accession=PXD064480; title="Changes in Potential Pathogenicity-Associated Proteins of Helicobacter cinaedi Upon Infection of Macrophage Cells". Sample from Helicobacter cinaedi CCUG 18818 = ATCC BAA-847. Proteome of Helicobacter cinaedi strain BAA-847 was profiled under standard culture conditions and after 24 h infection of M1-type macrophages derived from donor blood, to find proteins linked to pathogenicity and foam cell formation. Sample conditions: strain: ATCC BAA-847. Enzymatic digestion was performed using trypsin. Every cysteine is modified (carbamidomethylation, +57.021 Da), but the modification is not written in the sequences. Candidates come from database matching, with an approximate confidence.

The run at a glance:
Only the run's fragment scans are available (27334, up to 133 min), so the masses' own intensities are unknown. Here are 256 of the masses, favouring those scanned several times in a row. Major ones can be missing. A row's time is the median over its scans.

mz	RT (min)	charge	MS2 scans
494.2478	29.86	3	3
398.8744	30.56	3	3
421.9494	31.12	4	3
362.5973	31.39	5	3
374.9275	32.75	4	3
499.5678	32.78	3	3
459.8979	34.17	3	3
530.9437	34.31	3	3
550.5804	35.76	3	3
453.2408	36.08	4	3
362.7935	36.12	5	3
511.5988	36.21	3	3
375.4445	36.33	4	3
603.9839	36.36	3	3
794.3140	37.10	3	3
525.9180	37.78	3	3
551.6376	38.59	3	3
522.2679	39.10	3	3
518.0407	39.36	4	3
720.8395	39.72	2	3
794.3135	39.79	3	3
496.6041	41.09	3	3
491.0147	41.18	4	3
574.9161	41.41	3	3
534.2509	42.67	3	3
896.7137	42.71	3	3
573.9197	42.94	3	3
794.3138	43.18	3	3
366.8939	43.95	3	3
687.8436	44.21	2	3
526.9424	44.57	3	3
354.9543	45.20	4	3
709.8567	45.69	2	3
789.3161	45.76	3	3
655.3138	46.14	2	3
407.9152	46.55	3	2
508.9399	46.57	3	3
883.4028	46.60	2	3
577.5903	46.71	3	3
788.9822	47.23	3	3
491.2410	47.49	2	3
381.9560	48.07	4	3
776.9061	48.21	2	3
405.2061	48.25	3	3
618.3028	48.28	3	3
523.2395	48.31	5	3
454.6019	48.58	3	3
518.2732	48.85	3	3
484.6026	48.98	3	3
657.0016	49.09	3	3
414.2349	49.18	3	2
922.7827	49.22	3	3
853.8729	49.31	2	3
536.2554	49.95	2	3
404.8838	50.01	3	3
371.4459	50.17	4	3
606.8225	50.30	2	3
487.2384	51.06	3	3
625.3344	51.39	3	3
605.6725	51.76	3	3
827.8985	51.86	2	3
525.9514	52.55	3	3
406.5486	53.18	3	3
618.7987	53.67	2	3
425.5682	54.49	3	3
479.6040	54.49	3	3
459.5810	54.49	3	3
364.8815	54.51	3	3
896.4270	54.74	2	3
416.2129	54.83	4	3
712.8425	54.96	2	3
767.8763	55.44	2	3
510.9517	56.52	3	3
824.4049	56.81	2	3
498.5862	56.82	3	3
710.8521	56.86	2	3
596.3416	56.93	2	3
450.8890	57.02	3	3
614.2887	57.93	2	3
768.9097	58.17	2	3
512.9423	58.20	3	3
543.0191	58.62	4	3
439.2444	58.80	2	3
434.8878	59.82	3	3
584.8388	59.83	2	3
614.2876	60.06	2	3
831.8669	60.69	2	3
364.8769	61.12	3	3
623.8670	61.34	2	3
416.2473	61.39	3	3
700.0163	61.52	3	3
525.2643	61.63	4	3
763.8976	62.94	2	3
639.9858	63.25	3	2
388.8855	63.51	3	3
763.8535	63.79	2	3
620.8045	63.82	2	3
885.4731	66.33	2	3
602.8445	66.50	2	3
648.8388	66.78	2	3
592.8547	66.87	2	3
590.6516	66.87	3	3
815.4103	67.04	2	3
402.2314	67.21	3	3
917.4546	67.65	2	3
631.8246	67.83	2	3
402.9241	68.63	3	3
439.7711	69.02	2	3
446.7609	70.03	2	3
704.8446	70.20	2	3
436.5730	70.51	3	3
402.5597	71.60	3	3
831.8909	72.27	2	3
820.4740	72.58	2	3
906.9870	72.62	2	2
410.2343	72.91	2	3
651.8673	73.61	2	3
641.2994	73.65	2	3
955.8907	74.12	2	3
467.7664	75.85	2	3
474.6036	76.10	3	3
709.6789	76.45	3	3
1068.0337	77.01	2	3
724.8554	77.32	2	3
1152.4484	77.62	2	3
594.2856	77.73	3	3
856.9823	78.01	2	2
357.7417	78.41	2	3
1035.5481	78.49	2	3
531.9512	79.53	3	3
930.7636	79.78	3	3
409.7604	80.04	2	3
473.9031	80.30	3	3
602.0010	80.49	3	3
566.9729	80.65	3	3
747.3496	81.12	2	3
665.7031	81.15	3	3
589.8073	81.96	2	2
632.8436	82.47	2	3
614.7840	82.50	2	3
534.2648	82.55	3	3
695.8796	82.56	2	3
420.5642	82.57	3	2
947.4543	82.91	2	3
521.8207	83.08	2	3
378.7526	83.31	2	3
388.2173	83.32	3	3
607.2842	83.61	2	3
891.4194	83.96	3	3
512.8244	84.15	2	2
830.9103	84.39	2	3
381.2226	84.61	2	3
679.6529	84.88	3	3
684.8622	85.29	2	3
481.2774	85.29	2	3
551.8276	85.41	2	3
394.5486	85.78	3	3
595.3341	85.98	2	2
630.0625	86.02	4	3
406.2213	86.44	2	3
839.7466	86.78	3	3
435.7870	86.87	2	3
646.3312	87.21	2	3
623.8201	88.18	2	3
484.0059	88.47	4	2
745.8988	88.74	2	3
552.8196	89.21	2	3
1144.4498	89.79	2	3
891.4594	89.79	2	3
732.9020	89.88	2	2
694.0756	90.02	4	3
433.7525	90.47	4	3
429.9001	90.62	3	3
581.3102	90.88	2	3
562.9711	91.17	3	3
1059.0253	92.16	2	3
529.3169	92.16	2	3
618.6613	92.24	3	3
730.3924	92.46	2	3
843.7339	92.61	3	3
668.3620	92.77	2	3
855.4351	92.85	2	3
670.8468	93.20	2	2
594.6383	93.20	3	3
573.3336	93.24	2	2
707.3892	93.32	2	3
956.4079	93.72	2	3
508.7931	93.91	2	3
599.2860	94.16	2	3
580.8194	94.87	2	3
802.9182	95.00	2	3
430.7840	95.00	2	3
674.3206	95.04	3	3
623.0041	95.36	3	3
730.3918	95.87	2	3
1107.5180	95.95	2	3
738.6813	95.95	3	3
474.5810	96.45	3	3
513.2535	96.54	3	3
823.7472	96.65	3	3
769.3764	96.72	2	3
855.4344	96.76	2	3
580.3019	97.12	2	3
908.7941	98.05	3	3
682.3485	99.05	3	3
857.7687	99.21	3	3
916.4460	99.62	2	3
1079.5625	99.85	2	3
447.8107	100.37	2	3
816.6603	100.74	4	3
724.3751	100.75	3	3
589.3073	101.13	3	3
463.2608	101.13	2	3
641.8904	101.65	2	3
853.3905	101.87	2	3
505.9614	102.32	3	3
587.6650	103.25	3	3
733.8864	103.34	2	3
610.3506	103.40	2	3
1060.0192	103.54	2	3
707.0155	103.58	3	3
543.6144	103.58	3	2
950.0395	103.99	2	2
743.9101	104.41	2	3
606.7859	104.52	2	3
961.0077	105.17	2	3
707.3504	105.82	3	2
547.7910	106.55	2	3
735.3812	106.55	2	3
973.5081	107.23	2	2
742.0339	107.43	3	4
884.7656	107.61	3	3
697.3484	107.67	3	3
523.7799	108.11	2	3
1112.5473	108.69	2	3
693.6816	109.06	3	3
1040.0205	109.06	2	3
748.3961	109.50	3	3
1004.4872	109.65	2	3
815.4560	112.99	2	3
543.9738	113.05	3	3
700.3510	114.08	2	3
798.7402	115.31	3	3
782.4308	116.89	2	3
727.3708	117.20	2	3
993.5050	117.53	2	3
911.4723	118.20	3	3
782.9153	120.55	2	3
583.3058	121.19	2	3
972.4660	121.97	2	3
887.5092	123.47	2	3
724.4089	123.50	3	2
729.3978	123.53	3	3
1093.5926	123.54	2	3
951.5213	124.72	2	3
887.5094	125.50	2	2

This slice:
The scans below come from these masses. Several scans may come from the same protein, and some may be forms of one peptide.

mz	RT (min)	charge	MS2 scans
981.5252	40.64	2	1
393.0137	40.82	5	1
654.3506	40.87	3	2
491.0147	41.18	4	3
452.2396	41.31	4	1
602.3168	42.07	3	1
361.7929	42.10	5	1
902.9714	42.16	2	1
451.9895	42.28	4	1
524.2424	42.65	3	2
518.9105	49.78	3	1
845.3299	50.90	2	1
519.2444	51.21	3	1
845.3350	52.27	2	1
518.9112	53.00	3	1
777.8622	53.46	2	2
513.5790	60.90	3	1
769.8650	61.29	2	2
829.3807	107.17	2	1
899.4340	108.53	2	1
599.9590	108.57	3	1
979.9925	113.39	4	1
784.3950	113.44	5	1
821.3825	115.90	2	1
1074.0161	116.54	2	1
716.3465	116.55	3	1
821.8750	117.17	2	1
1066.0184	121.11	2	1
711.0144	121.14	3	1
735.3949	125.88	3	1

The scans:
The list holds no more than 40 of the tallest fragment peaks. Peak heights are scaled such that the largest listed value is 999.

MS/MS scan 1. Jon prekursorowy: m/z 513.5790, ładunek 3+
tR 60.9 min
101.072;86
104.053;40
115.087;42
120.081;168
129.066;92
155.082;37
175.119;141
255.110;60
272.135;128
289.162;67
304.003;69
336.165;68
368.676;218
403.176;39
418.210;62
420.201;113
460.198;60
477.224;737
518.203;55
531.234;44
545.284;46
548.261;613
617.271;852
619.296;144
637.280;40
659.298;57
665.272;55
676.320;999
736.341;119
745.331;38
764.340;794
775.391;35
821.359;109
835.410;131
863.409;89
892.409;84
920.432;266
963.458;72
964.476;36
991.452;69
First choice: VMRDDFVGAAGMNR - 0.99
Fragment assignments: int. GA-28 = 101.072; M immonium = 104.053; F immonium = 120.081; int. GA = 129.066; y1 = 175.119; y2-17 = 272.135; y2 = 289.162; y3-17 = 403.176; y3 = 420.201; y4-17 = 460.198; y4 = 477.224; int. MRDD = 518.203; y5-17 = 531.234; y5 = 548.261; b5 = 617.271; y6 = 619.296; y7-17 = 659.298; y7 = 676.320; a6 = 736.341; b6 = 764.340; y8 = 775.391; a7 = 835.410; b7 = 863.409; b8 = 920.432

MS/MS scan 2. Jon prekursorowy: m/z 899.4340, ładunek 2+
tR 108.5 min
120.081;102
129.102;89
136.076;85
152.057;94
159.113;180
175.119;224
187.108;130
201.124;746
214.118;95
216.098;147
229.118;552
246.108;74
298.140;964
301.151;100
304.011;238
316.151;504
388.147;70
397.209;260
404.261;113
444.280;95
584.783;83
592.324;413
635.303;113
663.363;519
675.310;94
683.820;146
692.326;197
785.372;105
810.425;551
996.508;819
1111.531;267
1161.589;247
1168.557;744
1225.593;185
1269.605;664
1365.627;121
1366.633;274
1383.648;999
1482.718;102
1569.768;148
First choice: DLSVNTGDWFAGMTKR - 0.99
Fragment assignments: F immonium = 120.081; int. SV-28 = 159.113; y1 = 175.119; int. SV = 187.108; a2 = 201.124; int. VN = 214.118; int. NT = 216.098; b2 = 229.118; b3-18 = 298.140; int. SVN = 301.151; b3 = 316.151; int. NTGD = 388.147; b4-18 = 397.209; y3 = 404.261; y10^2+ = 584.783; y5 = 592.324; y11^2+ = 635.303; y6 = 663.363; y12-17^2+ = 683.820; y12^2+ = 692.326; y14^2+ = 785.372; y7 = 810.425; y8 = 996.508; y9 = 1111.531; y10 = 1168.557; y11 = 1269.605; y12-18 = 1365.627; y12-17 = 1366.633; y12 = 1383.648; y13 = 1482.718

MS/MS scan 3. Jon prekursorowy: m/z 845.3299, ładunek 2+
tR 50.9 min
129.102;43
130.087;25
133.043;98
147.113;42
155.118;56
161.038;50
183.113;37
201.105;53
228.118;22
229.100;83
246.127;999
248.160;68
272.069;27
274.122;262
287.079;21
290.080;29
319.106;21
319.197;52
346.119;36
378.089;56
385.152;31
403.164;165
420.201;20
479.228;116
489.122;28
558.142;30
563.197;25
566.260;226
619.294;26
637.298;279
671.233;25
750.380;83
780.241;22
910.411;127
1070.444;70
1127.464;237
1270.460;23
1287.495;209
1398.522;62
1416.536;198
First choice: CIECGCCIASCATK - 0.99
Fragment assignments: y1-18 = 129.102; y1-17 = 130.087; a1 = 133.043; y1 = 147.113; a2 = 246.127; y2 = 248.160; int. EC-18 = 272.069; b2 = 274.122; int. EC = 290.080; int. ASC = 319.106; y3 = 319.197; int. CGC = 378.089; b3-18 = 385.152; b3 = 403.164; y4 = 479.228; b4 = 563.197; y5 = 566.260; y6 = 637.298; y7 = 750.380; b6 = 780.241; y8 = 910.411; y9 = 1070.444; y10 = 1127.464; y11-17 = 1270.460; y11 = 1287.495; y12-18 = 1398.522; y12 = 1416.536

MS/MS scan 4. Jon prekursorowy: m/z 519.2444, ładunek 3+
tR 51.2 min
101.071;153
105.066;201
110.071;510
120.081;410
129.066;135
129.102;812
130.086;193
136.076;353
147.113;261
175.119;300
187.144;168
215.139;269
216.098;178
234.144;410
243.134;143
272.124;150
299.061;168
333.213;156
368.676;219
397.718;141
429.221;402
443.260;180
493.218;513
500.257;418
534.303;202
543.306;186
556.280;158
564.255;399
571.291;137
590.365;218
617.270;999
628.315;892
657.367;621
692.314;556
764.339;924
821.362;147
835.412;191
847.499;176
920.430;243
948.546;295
First choice: VMRDDFVGAAGM[+15.9949]NR selected as M+1 - 0.99
Fragment assignments: F immonium = 120.081; y1 = 175.119; y4-64 = 429.221; y4 = 493.218; y5-64 = 500.257; y5 = 564.255; y6-64 = 571.291; b5 = 617.270; y7-64 = 628.315; y7 = 692.314; b6 = 764.339; b8 = 920.430

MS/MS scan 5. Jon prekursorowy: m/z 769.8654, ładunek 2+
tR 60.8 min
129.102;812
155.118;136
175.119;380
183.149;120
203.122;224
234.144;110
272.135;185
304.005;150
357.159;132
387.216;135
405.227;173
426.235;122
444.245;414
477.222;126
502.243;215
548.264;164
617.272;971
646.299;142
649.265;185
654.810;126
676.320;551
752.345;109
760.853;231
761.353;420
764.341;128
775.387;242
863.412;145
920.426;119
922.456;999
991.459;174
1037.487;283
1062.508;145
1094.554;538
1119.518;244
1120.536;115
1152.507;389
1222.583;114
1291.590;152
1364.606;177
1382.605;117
Same neutral mass as scan 1, at another charge and at about the same time. Shared peaks include that scan's b6, b7, b8, y1, y4, y5, y7 and y8.
First choice: VMRDDFVGAAGMNR - 0.99
Fragment assignments: y1 = 175.119; a2 = 203.122; y2-17 = 272.135; b3 = 387.216; y4 = 477.222; b4 = 502.243; y5 = 548.264; b5 = 617.272; y12-17^2+ = 646.299; y12^2+ = 654.810; y7 = 676.320; precursor-18^2+ = 760.853; precursor-17^2+ = 761.353; b6 = 764.341; y8 = 775.387; b7 = 863.412; b8 = 920.426; y9 = 922.456; b9 = 991.459; y10 = 1037.487; b10 = 1062.508; b11 = 1119.518; y11 = 1152.507; y12-17 = 1291.590; b13 = 1364.606

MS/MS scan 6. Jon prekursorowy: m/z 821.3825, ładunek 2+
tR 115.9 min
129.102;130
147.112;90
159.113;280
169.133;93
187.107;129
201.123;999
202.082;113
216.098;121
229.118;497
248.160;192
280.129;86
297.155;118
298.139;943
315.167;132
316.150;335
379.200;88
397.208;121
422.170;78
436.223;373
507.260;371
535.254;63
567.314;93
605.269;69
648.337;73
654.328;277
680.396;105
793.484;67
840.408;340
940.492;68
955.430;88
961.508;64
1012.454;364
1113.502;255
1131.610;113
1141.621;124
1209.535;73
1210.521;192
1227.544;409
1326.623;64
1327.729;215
Against scan 2, this peptide measures about 156.10 Da lighter. Recurring here: scan 2's b2 and b3. Moved by the same mass: scan 2's y3 to 248.160 (y2 here), y5 to 436.223 (y4 here), y6 to 507.260 (y5 here), y7 to 654.328 (y6 here), y8 to 840.408 (y7 here).
First choice: DLSVNTGDWFAGMTK - 0.99
Fragment assignments: y1-18 = 129.102; y1 = 147.112; int. SV-28 = 159.113; int. SV = 187.107; a2 = 201.123; int. NT = 216.098; b2 = 229.118; y2 = 248.160; int. VNT-18 = 297.155; b3-18 = 298.139; int. VNT = 315.167; b3 = 316.150; y3 = 379.200; b4-18 = 397.208; y4 = 436.223; y5 = 507.260; y11-18^2+ = 605.269; y6 = 654.328; y7 = 840.408; y8 = 955.430; y9 = 1012.454; y10 = 1113.502; y11-18 = 1209.535; y11-17 = 1210.521; y11 = 1227.544; y12 = 1326.623

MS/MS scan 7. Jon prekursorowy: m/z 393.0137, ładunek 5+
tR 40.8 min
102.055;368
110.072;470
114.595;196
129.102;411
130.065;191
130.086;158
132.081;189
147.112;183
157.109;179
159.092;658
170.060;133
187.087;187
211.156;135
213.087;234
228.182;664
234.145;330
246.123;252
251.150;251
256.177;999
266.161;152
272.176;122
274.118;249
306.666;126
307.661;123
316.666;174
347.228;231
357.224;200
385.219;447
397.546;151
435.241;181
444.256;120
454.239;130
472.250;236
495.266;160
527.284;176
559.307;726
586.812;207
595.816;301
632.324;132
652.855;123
First choice: RVESWIHTQHKPDISK - 0.99
Fragment assignments: E immonium = 102.055; H immonium = 110.072; y1-18 = 129.102; y1-17 = 130.086; y1 = 147.112; W immonium = 159.092; int. PD = 213.087; a2 = 228.182; y2 = 234.145; int. SW-28 = 246.123; int. IH = 251.150; b2 = 256.177; int. HK = 266.161; int. SW = 274.118; y3 = 347.228; a3 = 357.224; b3 = 385.219; y10^3+ = 397.546; y11^3+ = 435.241; a4 = 444.256; b4-18 = 454.239; b4 = 472.250; int. TQHK = 495.266; y9^2+ = 527.284; y5 = 559.307; y10-18^2+ = 586.812; y10^2+ = 595.816

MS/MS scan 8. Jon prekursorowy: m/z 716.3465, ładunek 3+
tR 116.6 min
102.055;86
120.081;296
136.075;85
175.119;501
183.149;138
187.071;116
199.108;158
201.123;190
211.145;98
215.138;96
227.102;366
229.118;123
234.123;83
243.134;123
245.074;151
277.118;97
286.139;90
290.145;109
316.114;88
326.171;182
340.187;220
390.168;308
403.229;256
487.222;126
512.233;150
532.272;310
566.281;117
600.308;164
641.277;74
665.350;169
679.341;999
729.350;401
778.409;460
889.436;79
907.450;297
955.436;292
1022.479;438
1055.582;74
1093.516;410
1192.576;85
First choice: LEM[+15.9949]PIEPEVADEVFELDR - 0.99
Fragment assignments: E immonium = 102.055; F immonium = 120.081; y1 = 175.119; int. PI-28 = 183.149; int. AD = 187.071; int. EP-28 = 199.108; int. EV-28 = 201.123; int. PI = 211.145; a2 = 215.138; int. EP = 227.102; int. EV = 229.118; b2 = 243.134; int. DE = 245.074; int. FE = 277.118; int. VAD = 286.139; y2 = 290.145; int. ADE = 316.114; b3-64 = 326.171; int. PIE = 340.187; b3 = 390.168; y3 = 403.229; b4 = 487.222; int. PEVAD = 512.233; y4 = 532.272; int. PIEPE = 566.281; b5 = 600.308; int. PEVADE = 641.277; b6-64 = 665.350; y5 = 679.341; b6 = 729.350; y6 = 778.409; y7-18 = 889.436; y7 = 907.450; b8 = 955.436; y8 = 1022.479; y9 = 1093.516; y10 = 1192.576

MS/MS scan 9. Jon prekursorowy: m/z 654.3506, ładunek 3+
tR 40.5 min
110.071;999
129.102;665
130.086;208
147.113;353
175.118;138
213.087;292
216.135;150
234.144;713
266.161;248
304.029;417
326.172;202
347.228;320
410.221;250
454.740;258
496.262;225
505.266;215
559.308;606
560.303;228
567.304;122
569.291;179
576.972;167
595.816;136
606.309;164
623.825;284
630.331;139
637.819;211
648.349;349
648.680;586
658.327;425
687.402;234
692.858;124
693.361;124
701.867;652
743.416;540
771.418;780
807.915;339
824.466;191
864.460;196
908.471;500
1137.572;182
Same neutral mass as scan 7, at another charge and at about the same time. Shared peaks include scan 7's y1, y2, y3, y5 and y10^2+.
First choice: RVESWIHTQHKPDISK - 0.99
Fragment assignments: H immonium = 110.071; y1-18 = 129.102; y1-17 = 130.086; y1 = 147.113; int. PD = 213.087; y2-18 = 216.135; y2 = 234.144; int. HK = 266.161; int. PDI = 326.172; y3 = 347.228; b7^2+ = 454.740; b8-18^2+ = 496.262; b8^2+ = 505.266; y5 = 559.308; b9^2+ = 569.291; y10^2+ = 595.816; a5 = 630.331; b10^2+ = 637.819; precursor-18^3+ = 648.349; precursor-17^3+ = 648.680; b5 = 658.327; y6 = 687.402; b11-18^2+ = 692.858; b11-17^2+ = 693.361; b11^2+ = 701.867; a6 = 743.416; b6 = 771.418; b13^2+ = 807.915; y7 = 824.466; b14^2+ = 864.460; b7 = 908.471; b9 = 1137.572

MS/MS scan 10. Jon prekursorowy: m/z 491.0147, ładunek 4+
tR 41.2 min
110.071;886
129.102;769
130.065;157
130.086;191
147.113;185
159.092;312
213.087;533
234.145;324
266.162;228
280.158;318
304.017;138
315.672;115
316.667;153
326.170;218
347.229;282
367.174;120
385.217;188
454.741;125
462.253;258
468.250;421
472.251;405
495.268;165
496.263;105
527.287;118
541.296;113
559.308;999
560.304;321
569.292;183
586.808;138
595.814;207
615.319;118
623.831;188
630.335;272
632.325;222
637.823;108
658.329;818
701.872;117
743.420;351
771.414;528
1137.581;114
The same neutral mass as scan 9, in a different charge state. Shared peaks include that scan's b9^2+, b10^2+, b11^2+, y1, y2, y3, y5 and y10^2+.
First choice: RVESWIHTQHKPDISK - 0.99
Fragment assignments: H immonium = 110.071; y1-18 = 129.102; y1-17 = 130.086; y1 = 147.113; W immonium = 159.092; int. PD = 213.087; y2 = 234.145; int. HK = 266.162; y5^2+ = 280.158; int. PDI = 326.170; y3 = 347.229; int. HTQ = 367.174; b3 = 385.217; b7^2+ = 454.741; y4 = 462.253; b11^3+ = 468.250; b4 = 472.251; int. TQHK = 495.268; b8-18^2+ = 496.263; y9^2+ = 527.287; y5-18 = 541.296; y5 = 559.308; b9^2+ = 569.292; y10-18^2+ = 586.808; y10^2+ = 595.814; a5 = 630.335; b10^2+ = 637.823; b5 = 658.329; b11^2+ = 701.872; a6 = 743.420; b6 = 771.414; b9 = 1137.581

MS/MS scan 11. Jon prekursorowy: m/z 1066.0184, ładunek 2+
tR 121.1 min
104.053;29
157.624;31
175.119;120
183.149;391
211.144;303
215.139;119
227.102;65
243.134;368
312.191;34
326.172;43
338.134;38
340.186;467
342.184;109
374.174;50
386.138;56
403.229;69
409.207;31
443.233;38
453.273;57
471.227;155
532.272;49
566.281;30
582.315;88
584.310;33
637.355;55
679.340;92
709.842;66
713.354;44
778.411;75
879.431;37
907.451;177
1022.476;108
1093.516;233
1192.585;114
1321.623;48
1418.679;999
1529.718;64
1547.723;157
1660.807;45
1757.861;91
Against scan 8, this peptide measures about 16.00 Da lighter. Recurring here: that scan's y3, y4, y5, y6, y7, y8, y9 and y10. Moved by the same mass: scan 8's b3 to 374.174, b4 to 471.227, b5 to 584.310, b6 to 713.354.
First choice: LEMPIEPEVADEVFELDR - 0.99
Fragment assignments: M immonium = 104.053; y1 = 175.119; int. PI-28 = 183.149; int. PI = 211.144; a2 = 215.139; int. EP = 227.102; b2 = 243.134; int. PEV = 326.172; int. PIE = 340.186; int. MPI = 342.184; b3 = 374.174; y3 = 403.229; a4 = 443.233; b4 = 471.227; y4 = 532.272; int. PIEPE = 566.281; b5 = 584.310; y5 = 679.340; y12^2+ = 709.842; b6 = 713.354; y6 = 778.411; y15^2+ = 879.431; y7 = 907.451; y8 = 1022.476; y9 = 1093.516; y10 = 1192.585; y11 = 1321.623; y12 = 1418.679; y13-18 = 1529.718; y13 = 1547.723; y14 = 1660.807; y15 = 1757.861

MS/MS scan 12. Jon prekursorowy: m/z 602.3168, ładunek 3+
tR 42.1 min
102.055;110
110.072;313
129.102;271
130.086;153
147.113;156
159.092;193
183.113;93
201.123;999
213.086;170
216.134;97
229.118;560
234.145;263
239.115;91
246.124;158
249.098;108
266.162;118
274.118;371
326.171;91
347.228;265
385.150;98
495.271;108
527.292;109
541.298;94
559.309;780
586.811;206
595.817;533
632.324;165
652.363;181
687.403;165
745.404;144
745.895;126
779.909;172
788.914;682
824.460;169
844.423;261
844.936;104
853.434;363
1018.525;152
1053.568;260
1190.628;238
Against scan 10, the neutral mass is about 156.10 Da lighter. Recurring here: that scan's y1, y2, y3, y5, y9^2+ and y10^2+. Shifted by that mass: that scan's b3 to 229.118 (b2 here).
First choice: VESWIHTQHKPDISK - 0.99
Fragment assignments: E immonium = 102.055; H immonium = 110.072; y1-18 = 129.102; y1-17 = 130.086; y1 = 147.113; W immonium = 159.092; a2 = 201.123; int. PD = 213.086; y2-18 = 216.134; b2 = 229.118; y2 = 234.145; int. HT = 239.115; int. SW-28 = 246.124; int. HK = 266.162; int. SW = 274.118; int. PDI = 326.171; y3 = 347.228; y9^2+ = 527.292; y5-18 = 541.298; y5 = 559.309; y10-18^2+ = 586.811; y10^2+ = 595.817; y11^2+ = 652.363; y6 = 687.403; y12^2+ = 745.404; y13-18^2+ = 779.909; y13^2+ = 788.914; y7 = 824.460; y9 = 1053.568; y10 = 1190.628

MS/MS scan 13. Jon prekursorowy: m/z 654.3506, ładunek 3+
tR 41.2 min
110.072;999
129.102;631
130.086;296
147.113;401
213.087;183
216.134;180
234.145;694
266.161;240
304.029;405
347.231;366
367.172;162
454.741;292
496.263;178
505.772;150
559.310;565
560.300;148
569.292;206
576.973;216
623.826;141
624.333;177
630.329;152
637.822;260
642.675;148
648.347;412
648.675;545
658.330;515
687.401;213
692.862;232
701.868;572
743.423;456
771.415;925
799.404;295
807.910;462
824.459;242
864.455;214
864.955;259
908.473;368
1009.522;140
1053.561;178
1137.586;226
The same precursor as scan 9. The peaks in common include that scan's b13^2+, b14^2+, y1, y2, y3, y5, y6 and y7.
First choice: RVESWIHTQHKPDISK - 0.99
Fragment assignments: H immonium = 110.072; y1-18 = 129.102; y1-17 = 130.086; y1 = 147.113; int. PD = 213.087; y2-18 = 216.134; y2 = 234.145; int. HK = 266.161; y3 = 347.231; int. HTQ = 367.172; b7^2+ = 454.741; b8-18^2+ = 496.263; y5 = 559.310; b9^2+ = 569.292; b10^2+ = 637.822; precursor-18^3+ = 648.347; precursor-17^3+ = 648.675; b5 = 658.330; y6 = 687.401; b11-18^2+ = 692.862; b11^2+ = 701.868; a6 = 743.423; b6 = 771.415; b13-17^2+ = 799.404; b13^2+ = 807.910; y7 = 824.459; b14^2+ = 864.455; b14^2+ isotope = 864.955; b7 = 908.473; b8 = 1009.522; y9 = 1053.561; b9 = 1137.586

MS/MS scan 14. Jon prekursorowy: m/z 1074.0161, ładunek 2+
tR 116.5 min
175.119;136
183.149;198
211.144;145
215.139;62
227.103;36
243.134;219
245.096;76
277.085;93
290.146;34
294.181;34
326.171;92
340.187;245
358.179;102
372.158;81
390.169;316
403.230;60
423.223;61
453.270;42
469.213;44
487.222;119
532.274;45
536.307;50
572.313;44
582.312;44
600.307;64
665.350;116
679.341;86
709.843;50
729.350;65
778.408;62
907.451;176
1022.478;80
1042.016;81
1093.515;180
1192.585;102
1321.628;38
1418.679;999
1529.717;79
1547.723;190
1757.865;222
Same neutral mass as scan 8, at another charge and at about the same time. Recurring here: that scan's y3, y4, y5, y6, y7, y8, y9 and y10.
First choice: LEM[+15.9949]PIEPEVADEVFELDR - 0.99
Fragment assignments: y1 = 175.119; int. PI-28 = 183.149; int. PI = 211.144; a2 = 215.139; int. EP = 227.103; b2 = 243.134; int. M[+15.9949]P = 245.096; int. EM[+15.9949] = 277.085; y2 = 290.146; b3-64 = 326.171; int. PIE = 340.187; int. M[+15.9949]PI = 358.179; b3-18 = 372.158; b3 = 390.169; y3 = 403.230; b4-64 = 423.223; b4-18 = 469.213; b4 = 487.222; y4 = 532.274; b5-64 = 536.307; a5 = 572.313; b5 = 600.307; b6-64 = 665.350; y5 = 679.341; y12^2+ = 709.843; b6 = 729.350; y6 = 778.408; y7 = 907.451; y8 = 1022.478; precursor-64^2+ = 1042.016; y9 = 1093.515; y10 = 1192.585; y11 = 1321.628; y12 = 1418.679; y13-18 = 1529.717; y13 = 1547.723; y15 = 1757.865

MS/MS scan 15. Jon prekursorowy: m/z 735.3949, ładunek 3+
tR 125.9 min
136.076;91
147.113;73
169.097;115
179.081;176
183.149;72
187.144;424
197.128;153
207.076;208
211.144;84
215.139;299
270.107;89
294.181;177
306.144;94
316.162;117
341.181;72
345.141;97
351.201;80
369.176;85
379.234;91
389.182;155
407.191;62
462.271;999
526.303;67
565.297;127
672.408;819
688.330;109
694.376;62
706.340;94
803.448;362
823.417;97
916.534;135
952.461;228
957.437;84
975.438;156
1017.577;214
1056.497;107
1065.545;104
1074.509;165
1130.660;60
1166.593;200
First choice: TLTQDFPDGVITLMPLPAFK - 0.99
Fragment assignments: y1 = 147.113; int. PA = 169.097; int. PL-28 = 183.149; a2 = 187.144; b2-18 = 197.128; int. PL = 211.144; b2 = 215.139; int. PDG = 270.107; y2 = 294.181; int. TQD = 345.141; int. PDGV = 369.176; int. PLPA = 379.234; y4 = 462.271; int. PLPAF = 526.303; y6 = 672.408; b6-18 = 688.330; b6 = 706.340; y7 = 803.448; y8 = 916.534; b9-18 = 957.437; b9 = 975.438; y9 = 1017.577; b10-18 = 1056.497; b10 = 1074.509; y10 = 1130.660

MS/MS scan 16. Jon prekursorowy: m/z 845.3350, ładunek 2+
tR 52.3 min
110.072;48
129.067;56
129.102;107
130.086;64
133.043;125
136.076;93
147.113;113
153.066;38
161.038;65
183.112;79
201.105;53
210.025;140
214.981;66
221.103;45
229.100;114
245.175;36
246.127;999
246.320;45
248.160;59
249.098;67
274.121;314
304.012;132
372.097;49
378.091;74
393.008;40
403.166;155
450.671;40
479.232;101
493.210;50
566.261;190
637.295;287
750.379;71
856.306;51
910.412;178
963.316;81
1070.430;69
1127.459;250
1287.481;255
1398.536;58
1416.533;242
Same precursor as scan 3. Recurring here: that scan's y5, y6, y7, y8, y9, y10, y11 and y12.
First choice: CIECGCCIASCATK - 0.90
Fragment assignments: y1-18 = 129.102; y1-17 = 130.086; a1 = 133.043; y1 = 147.113; a2 = 246.127; y2 = 248.160; b2 = 274.121; int. CGC = 378.091; b3 = 403.166; y4 = 479.232; y5 = 566.261; y6 = 637.295; y7 = 750.379; y8 = 910.412; y9 = 1070.430; y10 = 1127.459; y11 = 1287.481; y12-18 = 1398.536; y12 = 1416.533

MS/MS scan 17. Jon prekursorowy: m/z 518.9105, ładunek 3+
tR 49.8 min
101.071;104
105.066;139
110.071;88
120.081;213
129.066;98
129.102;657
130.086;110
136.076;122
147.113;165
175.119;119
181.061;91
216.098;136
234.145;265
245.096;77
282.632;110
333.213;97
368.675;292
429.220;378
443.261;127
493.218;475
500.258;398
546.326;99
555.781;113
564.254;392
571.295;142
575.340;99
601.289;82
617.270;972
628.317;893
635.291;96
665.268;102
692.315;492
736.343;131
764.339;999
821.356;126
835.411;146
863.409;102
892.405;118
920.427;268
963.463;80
Compared with scan 5, this peptide measures about 15.99 Da heavier. Recurring here: scan 5's b5, b6, b7, b8 and y1. Shifted by that mass: that scan's y4 to 493.218, y5 to 564.254, y7 to 692.315.
First choice: VMRDDFVGAAGM[+15.9949]NR - 0.99
Fragment assignments: int. GA-28 = 101.071; F immonium = 120.081; int. GA = 129.066; y1 = 175.119; y5^2+ = 282.632; y4-64 = 429.220; y4 = 493.218; y5-64 = 500.258; y5 = 564.254; y6-64 = 571.295; b5 = 617.270; y7-64 = 628.317; y6 = 635.291; y7 = 692.315; a6 = 736.343; b6 = 764.339; a7 = 835.411; b7 = 863.409; b8 = 920.427

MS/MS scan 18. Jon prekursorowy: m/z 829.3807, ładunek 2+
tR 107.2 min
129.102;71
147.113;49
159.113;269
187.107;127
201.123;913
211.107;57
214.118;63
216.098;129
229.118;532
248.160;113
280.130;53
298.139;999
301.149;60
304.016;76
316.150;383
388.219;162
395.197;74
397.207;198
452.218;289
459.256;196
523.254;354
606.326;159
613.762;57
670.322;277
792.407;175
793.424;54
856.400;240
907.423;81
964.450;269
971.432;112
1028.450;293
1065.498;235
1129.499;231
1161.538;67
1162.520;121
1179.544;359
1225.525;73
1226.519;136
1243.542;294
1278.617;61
Against scan 6, this peptide measures about 16.00 Da heavier. Recurring here: that scan's b2, b3, y1 and y2. Shifted by that mass: that scan's y3 to 395.197, y4 to 452.218, y5 to 523.254, y6 to 670.322, y7 to 856.400.
First choice: DLSVNTGDWFAGM[+15.9949]TK - 0.99
Fragment assignments: y1-18 = 129.102; y1 = 147.113; int. SV-28 = 159.113; int. SV = 187.107; a2 = 201.123; b2-18 = 211.107; int. VN = 214.118; int. NT = 216.098; b2 = 229.118; y2 = 248.160; b3-18 = 298.139; int. SVN = 301.149; b3 = 316.150; y4-64 = 388.219; y3 = 395.197; b4-18 = 397.207; y4 = 452.218; y5-64 = 459.256; y5 = 523.254; y6-64 = 606.326; y11-17^2+ = 613.762; y6 = 670.322; y7-64 = 792.407; y7 = 856.400; y9-64 = 964.450; y8 = 971.432; y9 = 1028.450; y10-64 = 1065.498; y10 = 1129.499; y11-64 = 1179.544; y11-18 = 1225.525; y11-17 = 1226.519; y11 = 1243.542; y12-64 = 1278.617

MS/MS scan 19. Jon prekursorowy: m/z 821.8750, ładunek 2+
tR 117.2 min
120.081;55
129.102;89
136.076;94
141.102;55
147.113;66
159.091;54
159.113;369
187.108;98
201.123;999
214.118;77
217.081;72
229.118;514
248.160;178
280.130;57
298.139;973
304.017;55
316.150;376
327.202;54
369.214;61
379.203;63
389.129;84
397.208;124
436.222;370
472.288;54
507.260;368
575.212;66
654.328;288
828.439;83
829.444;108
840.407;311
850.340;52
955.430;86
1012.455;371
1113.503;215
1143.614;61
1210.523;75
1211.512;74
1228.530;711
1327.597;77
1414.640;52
Relative to scan 6, the neutral mass is about 0.98 Da heavier. Shared peaks include that scan's y3, y4, y5, y6, y7, y8, y9 and y10. Shifted by that mass: that scan's y11 to 1228.530, y12 to 1327.597.
First choice: DLSVN[+0.9840]TGDWFAGMTK - 0.99
Fragment assignments: F immonium = 120.081; y1-18 = 129.102; y1 = 147.113; W immonium = 159.091; int. SV-28 = 159.113; int. SV = 187.108; a2 = 201.123; int. N[+0.9840]T = 217.081; b2 = 229.118; y2 = 248.160; b3-18 = 298.139; b3 = 316.150; y3 = 379.203; int. N[+0.9840]TGD = 389.129; b4-18 = 397.208; y4 = 436.222; y5 = 507.260; y6 = 654.328; y7 = 840.407; y8 = 955.430; y9 = 1012.455; y10 = 1113.503; y11-18 = 1210.523; y11-17 = 1211.512; y11 = 1228.530; y12 = 1327.597; y13 = 1414.640

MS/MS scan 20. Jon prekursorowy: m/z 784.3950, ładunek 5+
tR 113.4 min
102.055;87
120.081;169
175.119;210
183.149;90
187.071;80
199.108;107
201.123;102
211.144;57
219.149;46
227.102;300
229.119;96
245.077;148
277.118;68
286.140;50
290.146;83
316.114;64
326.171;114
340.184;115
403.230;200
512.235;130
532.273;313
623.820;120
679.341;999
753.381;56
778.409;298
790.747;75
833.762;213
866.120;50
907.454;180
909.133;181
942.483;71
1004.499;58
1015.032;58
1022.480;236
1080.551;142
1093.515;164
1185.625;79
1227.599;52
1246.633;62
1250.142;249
First choice: VESWIHTQHKPDISKLEMPIEPEVADEVFELDR selected as M+1 - 0.99
Fragment assignments: E immonium = 102.055; F immonium = 120.081; y1 = 175.119; int. PI-28 = 183.149; int. AD = 187.071; int. EP-28 = 199.108; a2 = 201.123; int. PI = 211.144; int. EP = 227.102; b2 = 229.119; int. DE = 245.077; int. FE = 277.118; int. VAD = 286.140; y2 = 290.146; int. ADE = 316.114; int. PDI = 326.171; y3 = 403.230; int. PEVAD = 512.235; y4 = 532.273; b10^2+ = 623.820; y5 = 679.341; y6 = 778.409; b20^3+ = 790.747; b21^3+ = 833.762; b22^3+ = 866.120; y7 = 907.454; b23^3+ = 909.133; b17^2+ = 1015.032; y8 = 1022.480; b18^2+ = 1080.551; y9 = 1093.515; b20^2+ = 1185.625; b10 = 1246.633; b21^2+ = 1250.142

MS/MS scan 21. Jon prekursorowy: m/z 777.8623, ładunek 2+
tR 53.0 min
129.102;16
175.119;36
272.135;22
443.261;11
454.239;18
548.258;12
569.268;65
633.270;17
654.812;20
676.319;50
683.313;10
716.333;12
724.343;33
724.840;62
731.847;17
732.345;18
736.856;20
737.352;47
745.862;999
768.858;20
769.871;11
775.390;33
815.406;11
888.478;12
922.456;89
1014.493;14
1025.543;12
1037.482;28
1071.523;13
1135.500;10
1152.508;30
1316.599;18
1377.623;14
Relative to scan 5, this peptide measures about 15.99 Da heavier. The peaks in common include that scan's y1, y5, y7, y8, y9, y10, y11 and y12^2+. Shifted by that mass: scan 5's b5 to 633.270.
First choice: VM[+15.9949]RDDFVGAAGMNR - 0.99
Fragment assignments: y1 = 175.119; y2-17 = 272.135; b4-64 = 454.239; y5 = 548.258; b5-64 = 569.268; b5 = 633.270; y12^2+ = 654.812; y7 = 676.319; b6-64 = 716.333; precursor-64^2+ = 745.862; precursor-18^2+ = 768.858; y8 = 775.390; b7-64 = 815.406; y9 = 922.456; b10-64 = 1014.493; y10 = 1037.482; b11-64 = 1071.523; y11 = 1152.508; b13-64 = 1316.599

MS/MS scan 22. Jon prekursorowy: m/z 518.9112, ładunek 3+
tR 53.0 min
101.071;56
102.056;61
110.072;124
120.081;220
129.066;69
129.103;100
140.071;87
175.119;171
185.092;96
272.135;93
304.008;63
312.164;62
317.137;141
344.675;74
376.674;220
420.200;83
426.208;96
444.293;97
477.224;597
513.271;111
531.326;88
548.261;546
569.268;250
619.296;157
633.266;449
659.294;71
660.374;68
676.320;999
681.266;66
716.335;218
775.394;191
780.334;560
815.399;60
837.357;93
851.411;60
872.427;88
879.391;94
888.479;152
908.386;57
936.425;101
The same neutral mass as scan 21, at another charge and at about the same time. Shared peaks include that scan's b5, y1, y5, y7 and y8.
First choice: VM[+15.9949]RDDFVGAAGMNR - 0.99
Fragment assignments: int. GA-28 = 101.071; F immonium = 120.081; int. GA = 129.066; y1 = 175.119; y2-17 = 272.135; b5^2+ = 317.137; y3 = 420.200; y4 = 477.224; y5 = 548.261; b5-64 = 569.268; y6 = 619.296; b5 = 633.266; y7-17 = 659.294; y7 = 676.320; b6-64 = 716.335; y8 = 775.394; b6 = 780.334; b7-64 = 815.399; b8-64 = 872.427; b8 = 936.425

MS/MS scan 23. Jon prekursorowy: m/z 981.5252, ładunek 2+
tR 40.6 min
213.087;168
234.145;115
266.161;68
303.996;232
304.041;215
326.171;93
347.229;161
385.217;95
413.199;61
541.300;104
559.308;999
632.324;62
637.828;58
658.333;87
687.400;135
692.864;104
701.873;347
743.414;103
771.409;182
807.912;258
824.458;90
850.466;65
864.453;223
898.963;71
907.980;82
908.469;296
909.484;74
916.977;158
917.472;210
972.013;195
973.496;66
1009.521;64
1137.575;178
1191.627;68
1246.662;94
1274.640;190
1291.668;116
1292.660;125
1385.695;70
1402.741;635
First choice: RVESWIHTQHKPDISK selected as M+1 - 0.99
Fragment assignments: int. PD = 213.087; y2 = 234.145; int. HK = 266.161; int. PDI = 326.171; y3 = 347.229; b3 = 385.217; y5-18 = 541.300; y5 = 559.308; b10^2+ = 637.828; b5 = 658.333; y6 = 687.400; b11-18^2+ = 692.864; b11^2+ = 701.873; b6 = 771.409; b13^2+ = 807.912; y7 = 824.458; b14^2+ = 864.453; b15-18^2+ = 898.963; b15^2+ = 907.980; b7 = 908.469; precursor-18^2+ = 972.013; b8 = 1009.521; b9 = 1137.575; b10 = 1274.640; b11-17 = 1385.695; b11 = 1402.741

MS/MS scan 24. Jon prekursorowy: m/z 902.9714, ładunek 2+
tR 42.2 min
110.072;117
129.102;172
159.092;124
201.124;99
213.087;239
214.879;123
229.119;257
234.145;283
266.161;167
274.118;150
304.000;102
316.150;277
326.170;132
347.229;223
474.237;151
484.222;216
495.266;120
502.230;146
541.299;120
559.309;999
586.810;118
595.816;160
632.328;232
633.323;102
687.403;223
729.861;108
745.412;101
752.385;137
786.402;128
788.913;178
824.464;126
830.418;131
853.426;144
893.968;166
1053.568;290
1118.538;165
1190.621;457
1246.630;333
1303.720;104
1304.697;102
The same neutral mass as scan 12, at another charge and at about the same time. Recurring here: that scan's y3, y5, y6, y7, y9, y10, y10^2+ and y13^2+.
First choice: VESWIHTQHKPDISK - 0.99
Fragment assignments: H immonium = 110.072; y1-18 = 129.102; W immonium = 159.092; a2 = 201.124; int. PD = 213.087; b2 = 229.119; y2 = 234.145; int. HK = 266.161; int. SW = 274.118; b3 = 316.150; int. PDI = 326.170; y3 = 347.229; a4 = 474.237; b4-18 = 484.222; int. TQHK = 495.266; b4 = 502.230; y5-18 = 541.299; y5 = 559.309; y10-18^2+ = 586.810; y10^2+ = 595.816; y6 = 687.403; b12^2+ = 729.861; b13^2+ = 786.402; y13^2+ = 788.913; y7 = 824.464; b7 = 853.426; precursor-18^2+ = 893.968; y9 = 1053.568; b9 = 1118.538; y10 = 1190.621; b10 = 1246.630; y11 = 1303.720

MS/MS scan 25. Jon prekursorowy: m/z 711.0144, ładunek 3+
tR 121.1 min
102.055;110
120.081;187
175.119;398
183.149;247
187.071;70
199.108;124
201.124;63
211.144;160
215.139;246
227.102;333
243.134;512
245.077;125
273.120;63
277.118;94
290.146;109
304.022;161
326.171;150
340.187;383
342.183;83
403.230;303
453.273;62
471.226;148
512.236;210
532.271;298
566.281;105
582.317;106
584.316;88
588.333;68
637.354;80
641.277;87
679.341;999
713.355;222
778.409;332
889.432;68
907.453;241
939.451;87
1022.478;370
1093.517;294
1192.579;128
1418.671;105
Same neutral mass as scan 11, at another charge and at about the same time. The peaks in common include that scan's y4, y5, y6, y7, y8, y9, y10 and y12.
First choice: LEMPIEPEVADEVFELDR - 0.99
Fragment assignments: E immonium = 102.055; F immonium = 120.081; y1 = 175.119; int. PI-28 = 183.149; int. AD = 187.071; int. EP-28 = 199.108; int. PI = 211.144; a2 = 215.139; int. EP = 227.102; b2 = 243.134; int. DE = 245.077; y2-17 = 273.120; int. FE = 277.118; y2 = 290.146; int. PEV = 326.171; int. PIE = 340.187; int. MPI = 342.183; y3 = 403.230; b4 = 471.226; int. PEVAD = 512.236; y4 = 532.271; int. PIEPE = 566.281; b5 = 584.316; int. PEVADE = 641.277; y5 = 679.341; b6 = 713.355; y6 = 778.409; y7-18 = 889.432; y7 = 907.453; b8 = 939.451; y8 = 1022.478; y9 = 1093.517; y10 = 1192.579; y12 = 1418.671

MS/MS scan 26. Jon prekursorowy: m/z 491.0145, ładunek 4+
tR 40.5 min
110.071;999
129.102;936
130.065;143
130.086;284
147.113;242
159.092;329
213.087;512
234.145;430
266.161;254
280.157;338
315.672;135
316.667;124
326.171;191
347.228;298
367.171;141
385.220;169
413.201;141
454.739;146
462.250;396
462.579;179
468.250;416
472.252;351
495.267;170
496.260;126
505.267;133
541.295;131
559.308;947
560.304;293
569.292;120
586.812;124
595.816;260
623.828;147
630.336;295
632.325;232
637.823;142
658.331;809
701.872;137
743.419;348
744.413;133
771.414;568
The same precursor as scan 10. Recurring here: that scan's b11^3+, y1, y2, y3, y4, y5, y5^2+ and y10^2+.
First choice: RVESWIHTQHKPDISK - 0.99
Fragment assignments: H immonium = 110.071; y1-18 = 129.102; y1-17 = 130.086; y1 = 147.113; W immonium = 159.092; int. PD = 213.087; y2 = 234.145; int. HK = 266.161; y5^2+ = 280.157; int. PDI = 326.171; y3 = 347.228; int. HTQ = 367.171; b3 = 385.220; int. PDIS = 413.201; b7^2+ = 454.739; y4 = 462.250; b11^3+ = 468.250; b4 = 472.252; int. TQHK = 495.267; b8-18^2+ = 496.260; b8^2+ = 505.267; y5-18 = 541.295; y5 = 559.308; b9^2+ = 569.292; y10-18^2+ = 586.812; y10^2+ = 595.816; a5 = 630.336; b10^2+ = 637.823; b5 = 658.331; b11^2+ = 701.872; a6 = 743.419; b6 = 771.414

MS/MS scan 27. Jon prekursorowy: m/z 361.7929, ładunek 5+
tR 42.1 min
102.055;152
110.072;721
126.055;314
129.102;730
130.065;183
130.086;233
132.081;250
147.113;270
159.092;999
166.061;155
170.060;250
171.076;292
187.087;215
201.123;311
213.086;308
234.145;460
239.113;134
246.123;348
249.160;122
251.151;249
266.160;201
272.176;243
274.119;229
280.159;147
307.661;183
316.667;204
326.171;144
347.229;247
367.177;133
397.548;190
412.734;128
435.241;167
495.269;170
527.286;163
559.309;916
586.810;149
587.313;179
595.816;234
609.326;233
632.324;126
The same neutral mass as scan 24, at another charge and at about the same time. Shared peaks include that scan's y2, y3, y5 and y10^2+.
First choice: VESWIHTQHKPDISK - 0.99
Fragment assignments: E immonium = 102.055; H immonium = 110.072; y1-18 = 129.102; y1-17 = 130.086; y1 = 147.113; W immonium = 159.092; a2 = 201.123; int. PD = 213.086; y2 = 234.145; int. HT = 239.113; int. SW-28 = 246.123; int. IH = 251.151; int. HK = 266.160; int. SW = 274.119; y5^2+ = 280.159; int. PDI = 326.171; y3 = 347.229; y10^3+ = 397.548; y7^2+ = 412.734; y11^3+ = 435.241; int. TQHK = 495.269; y9^2+ = 527.286; y5 = 559.309; y10-18^2+ = 586.810; y10-18^2+ isotope = 587.313; y10^2+ = 595.816

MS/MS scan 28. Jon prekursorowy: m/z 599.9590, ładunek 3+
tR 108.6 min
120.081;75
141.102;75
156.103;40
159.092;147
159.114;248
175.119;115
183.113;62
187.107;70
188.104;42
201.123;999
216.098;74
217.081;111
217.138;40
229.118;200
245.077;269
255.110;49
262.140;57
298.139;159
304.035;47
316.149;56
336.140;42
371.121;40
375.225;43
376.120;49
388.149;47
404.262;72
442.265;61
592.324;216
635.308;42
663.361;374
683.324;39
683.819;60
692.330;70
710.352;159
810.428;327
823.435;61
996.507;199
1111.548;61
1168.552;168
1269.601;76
The same neutral mass as scan 2, in a different charge state and at about the same time. The peaks in common include scan 2's y6, y7, y8, y9, y10, y11, y11^2+ and y12^2+.
First choice: DLSVNTGDWFAGMTKR - 0.99
Fragment assignments: F immonium = 120.081; W immonium = 159.092; int. SV-28 = 159.114; y1 = 175.119; int. SV = 187.107; int. NT-28 = 188.104; a2 = 201.123; int. NT = 216.098; b2 = 229.118; b3-18 = 298.139; b3 = 316.149; int. NTGD = 388.149; y3 = 404.262; y5 = 592.324; y11^2+ = 635.308; y6 = 663.361; y12-18^2+ = 683.324; y12-17^2+ = 683.819; y12^2+ = 692.330; y7 = 810.428; y8 = 996.507; y9 = 1111.548; y10 = 1168.552; y11 = 1269.601
Probable second peptide in the scan: DEMIGFMIDK, charge 2, m/z 599.78; its peaks: b2 = 245.077; y2 = 262.140; y3 = 375.225; b3 = 376.120; y6 = 710.352; y7 = 823.435

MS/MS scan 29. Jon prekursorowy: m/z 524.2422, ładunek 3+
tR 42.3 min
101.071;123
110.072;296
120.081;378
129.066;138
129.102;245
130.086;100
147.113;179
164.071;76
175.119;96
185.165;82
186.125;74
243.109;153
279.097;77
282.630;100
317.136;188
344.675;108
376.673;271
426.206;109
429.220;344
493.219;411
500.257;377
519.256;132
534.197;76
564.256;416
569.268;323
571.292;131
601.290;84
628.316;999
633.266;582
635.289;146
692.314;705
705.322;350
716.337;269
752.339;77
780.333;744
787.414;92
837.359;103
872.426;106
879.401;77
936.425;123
Compared with scan 22, this peptide measures about 15.99 Da heavier. Shared peaks include scan 22's b5, b5^2+, b6, b8 and y1. Shifted by that mass: scan 22's y4 to 493.219, y5 to 564.256, y6 to 635.289, y7 to 692.314.
First choice: VM[+15.9949]RDDFVGAAGM[+15.9949]NR - 0.99
Fragment assignments: int. GA-28 = 101.071; F immonium = 120.081; int. GA = 129.066; y1 = 175.119; y5^2+ = 282.630; b5^2+ = 317.136; y4-64 = 429.220; y4 = 493.219; y5-64 = 500.257; int. M[+15.9949]RDD = 534.197; y5 = 564.256; b5-64 = 569.268; y6-64 = 571.292; y7-64 = 628.316; b5 = 633.266; y6 = 635.289; y7 = 692.314; b6-64 = 716.337; a6 = 752.339; b6 = 780.333; b8-64 = 872.426; b7 = 879.401; b8 = 936.425

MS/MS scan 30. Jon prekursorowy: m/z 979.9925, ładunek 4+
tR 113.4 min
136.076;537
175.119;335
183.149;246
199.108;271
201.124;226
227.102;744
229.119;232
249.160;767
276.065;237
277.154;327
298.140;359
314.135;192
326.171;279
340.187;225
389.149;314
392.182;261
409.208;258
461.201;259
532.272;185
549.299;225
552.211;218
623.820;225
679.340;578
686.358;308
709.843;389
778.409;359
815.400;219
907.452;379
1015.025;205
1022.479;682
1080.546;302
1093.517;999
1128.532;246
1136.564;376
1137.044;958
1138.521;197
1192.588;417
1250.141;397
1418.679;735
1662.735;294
Compared with scan 11, this peptide measures about 1785.92 Da heavier. Recurring here: scan 11's y5, y6, y7, y8, y9, y10, y12 and y12^2+.
First choice: VESWIHTQHKPDISKLEMPIEPEVADEVFELDR - 0.90
Fragment assignments: y1 = 175.119; int. EP-28 = 199.108; a2 = 201.124; int. EP = 227.102; b2 = 229.119; b3-18 = 298.140; int. PDI = 326.171; int. PIE = 340.187; y4 = 532.272; b10^2+ = 623.820; y5 = 679.340; y12^2+ = 709.843; y6 = 778.409; y7 = 907.452; b17^2+ = 1015.025; y8 = 1022.479; b18^2+ = 1080.546; y9 = 1093.517; y10 = 1192.588; b21^2+ = 1250.141; y12 = 1418.679
Probable second peptide in the scan: YIDCLPESLALGQNEMTWEHSSLSR, charge 3, m/z 979.46; its peaks: b2 = 277.154; b3 = 392.182; y5 = 549.299; b4 = 552.211; y6 = 686.358; y7 = 815.400

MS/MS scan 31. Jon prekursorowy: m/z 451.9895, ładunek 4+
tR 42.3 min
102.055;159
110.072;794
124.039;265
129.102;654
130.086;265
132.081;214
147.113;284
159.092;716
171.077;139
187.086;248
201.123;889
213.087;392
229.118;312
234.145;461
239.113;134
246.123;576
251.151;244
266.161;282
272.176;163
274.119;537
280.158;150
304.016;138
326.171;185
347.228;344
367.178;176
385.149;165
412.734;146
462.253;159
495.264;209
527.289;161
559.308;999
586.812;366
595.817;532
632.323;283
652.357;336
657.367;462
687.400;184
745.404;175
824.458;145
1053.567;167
Same neutral mass as scan 12, in a different charge state and at about the same time. Shared peaks include scan 12's y5, y6, y7, y9, y9^2+, y10^2+, y11^2+ and y12^2+.
First choice: VESWIHTQHKPDISK - 0.99
Fragment assignments: E immonium = 102.055; H immonium = 110.072; y1-18 = 129.102; y1-17 = 130.086; y1 = 147.113; W immonium = 159.092; a2 = 201.123; int. PD = 213.087; b2 = 229.118; y2 = 234.145; int. HT = 239.113; int. SW-28 = 246.123; int. IH = 251.151; int. HK = 266.161; int. SW = 274.119; y5^2+ = 280.158; int. PDI = 326.171; y3 = 347.228; y7^2+ = 412.734; y4 = 462.253; int. TQHK = 495.264; y9^2+ = 527.289; y5 = 559.308; y10-18^2+ = 586.812; y10^2+ = 595.817; y11^2+ = 652.357; y6 = 687.400; y12^2+ = 745.404; y7 = 824.458; y9 = 1053.567

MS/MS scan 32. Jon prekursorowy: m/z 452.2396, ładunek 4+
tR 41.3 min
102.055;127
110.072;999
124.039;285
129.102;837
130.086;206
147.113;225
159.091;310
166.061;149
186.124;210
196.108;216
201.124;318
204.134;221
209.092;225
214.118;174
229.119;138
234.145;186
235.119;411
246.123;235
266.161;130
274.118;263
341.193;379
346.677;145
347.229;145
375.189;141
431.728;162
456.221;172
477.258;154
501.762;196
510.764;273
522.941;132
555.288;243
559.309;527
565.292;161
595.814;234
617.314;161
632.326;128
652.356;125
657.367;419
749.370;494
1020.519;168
First choice: VESWIHTQHKPDISK selected as M+1 - 0.99
Fragment assignments: E immonium = 102.055; H immonium = 110.072; y1-18 = 129.102; y1-17 = 130.086; y1 = 147.113; W immonium = 159.091; a2 = 201.124; b2 = 229.119; y2 = 234.145; y3 = 347.229; y5 = 559.309; y10^2+ = 595.814; y11^2+ = 652.356

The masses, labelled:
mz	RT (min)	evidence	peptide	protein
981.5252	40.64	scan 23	RVESWIHTQHKPDISK selected as M+1	frdB
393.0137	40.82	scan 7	RVESWIHTQHKPDISK	frdB
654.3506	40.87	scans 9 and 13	RVESWIHTQHKPDISK	frdB
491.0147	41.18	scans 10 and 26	RVESWIHTQHKPDISK	frdB
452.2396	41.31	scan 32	VESWIHTQHKPDISK selected as M+1	frdB
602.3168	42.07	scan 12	VESWIHTQHKPDISK	frdB
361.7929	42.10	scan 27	VESWIHTQHKPDISK	frdB
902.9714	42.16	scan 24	VESWIHTQHKPDISK	frdB
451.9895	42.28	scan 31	VESWIHTQHKPDISK	frdB
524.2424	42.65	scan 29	VM[+15.9949]RDDFVGAAGM[+15.9949]NR	frdB
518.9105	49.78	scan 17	VMRDDFVGAAGM[+15.9949]NR	frdB
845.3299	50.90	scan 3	CIECGCCIASCATK	frdB
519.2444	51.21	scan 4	VMRDDFVGAAGM[+15.9949]NR selected as M+1	frdB
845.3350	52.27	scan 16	CIECGCCIASCATK	frdB
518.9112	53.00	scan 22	VM[+15.9949]RDDFVGAAGMNR	frdB
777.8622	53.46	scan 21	VM[+15.9949]RDDFVGAAGMNR	frdB
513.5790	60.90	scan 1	VMRDDFVGAAGMNR	frdB
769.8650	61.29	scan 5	VMRDDFVGAAGMNR	frdB
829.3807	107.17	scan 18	DLSVNTGDWFAGM[+15.9949]TK	frdB
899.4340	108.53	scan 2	DLSVNTGDWFAGMTKR	frdB
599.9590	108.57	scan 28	DLSVNTGDWFAGMTKR	frdB
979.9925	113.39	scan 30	VESWIHTQHKPDISKLEMPIEPEVADEVFELDR	frdB
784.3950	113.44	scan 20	VESWIHTQHKPDISKLEMPIEPEVADEVFELDR selected as M+1	frdB
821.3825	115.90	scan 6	DLSVNTGDWFAGMTK	frdB
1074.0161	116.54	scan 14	LEM[+15.9949]PIEPEVADEVFELDR	frdB
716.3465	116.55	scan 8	LEM[+15.9949]PIEPEVADEVFELDR	frdB
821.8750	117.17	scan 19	DLSVN[+0.9840]TGDWFAGMTK	frdB
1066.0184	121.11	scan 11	LEMPIEPEVADEVFELDR	frdB
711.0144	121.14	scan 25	LEMPIEPEVADEVFELDR	frdB
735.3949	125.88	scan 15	TLTQDFPDGVITLMPLPAFK	frdB

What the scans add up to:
- Scans 1, 2, 3, 4, 5, 6, 7, 8, 9, 10, 11, 12, 13, 14, 15, 16, 17, 18, 19, 20, 21, 22, 23, 24, 25, 26, 27, 28, 29, 30, 31 and 32: 9 peptides of Fumarate reductase iron-sulfur subunit (frdB, A0AAI8MPD6). These scans cover residues 85-104 and 108-184 of its 247 residues.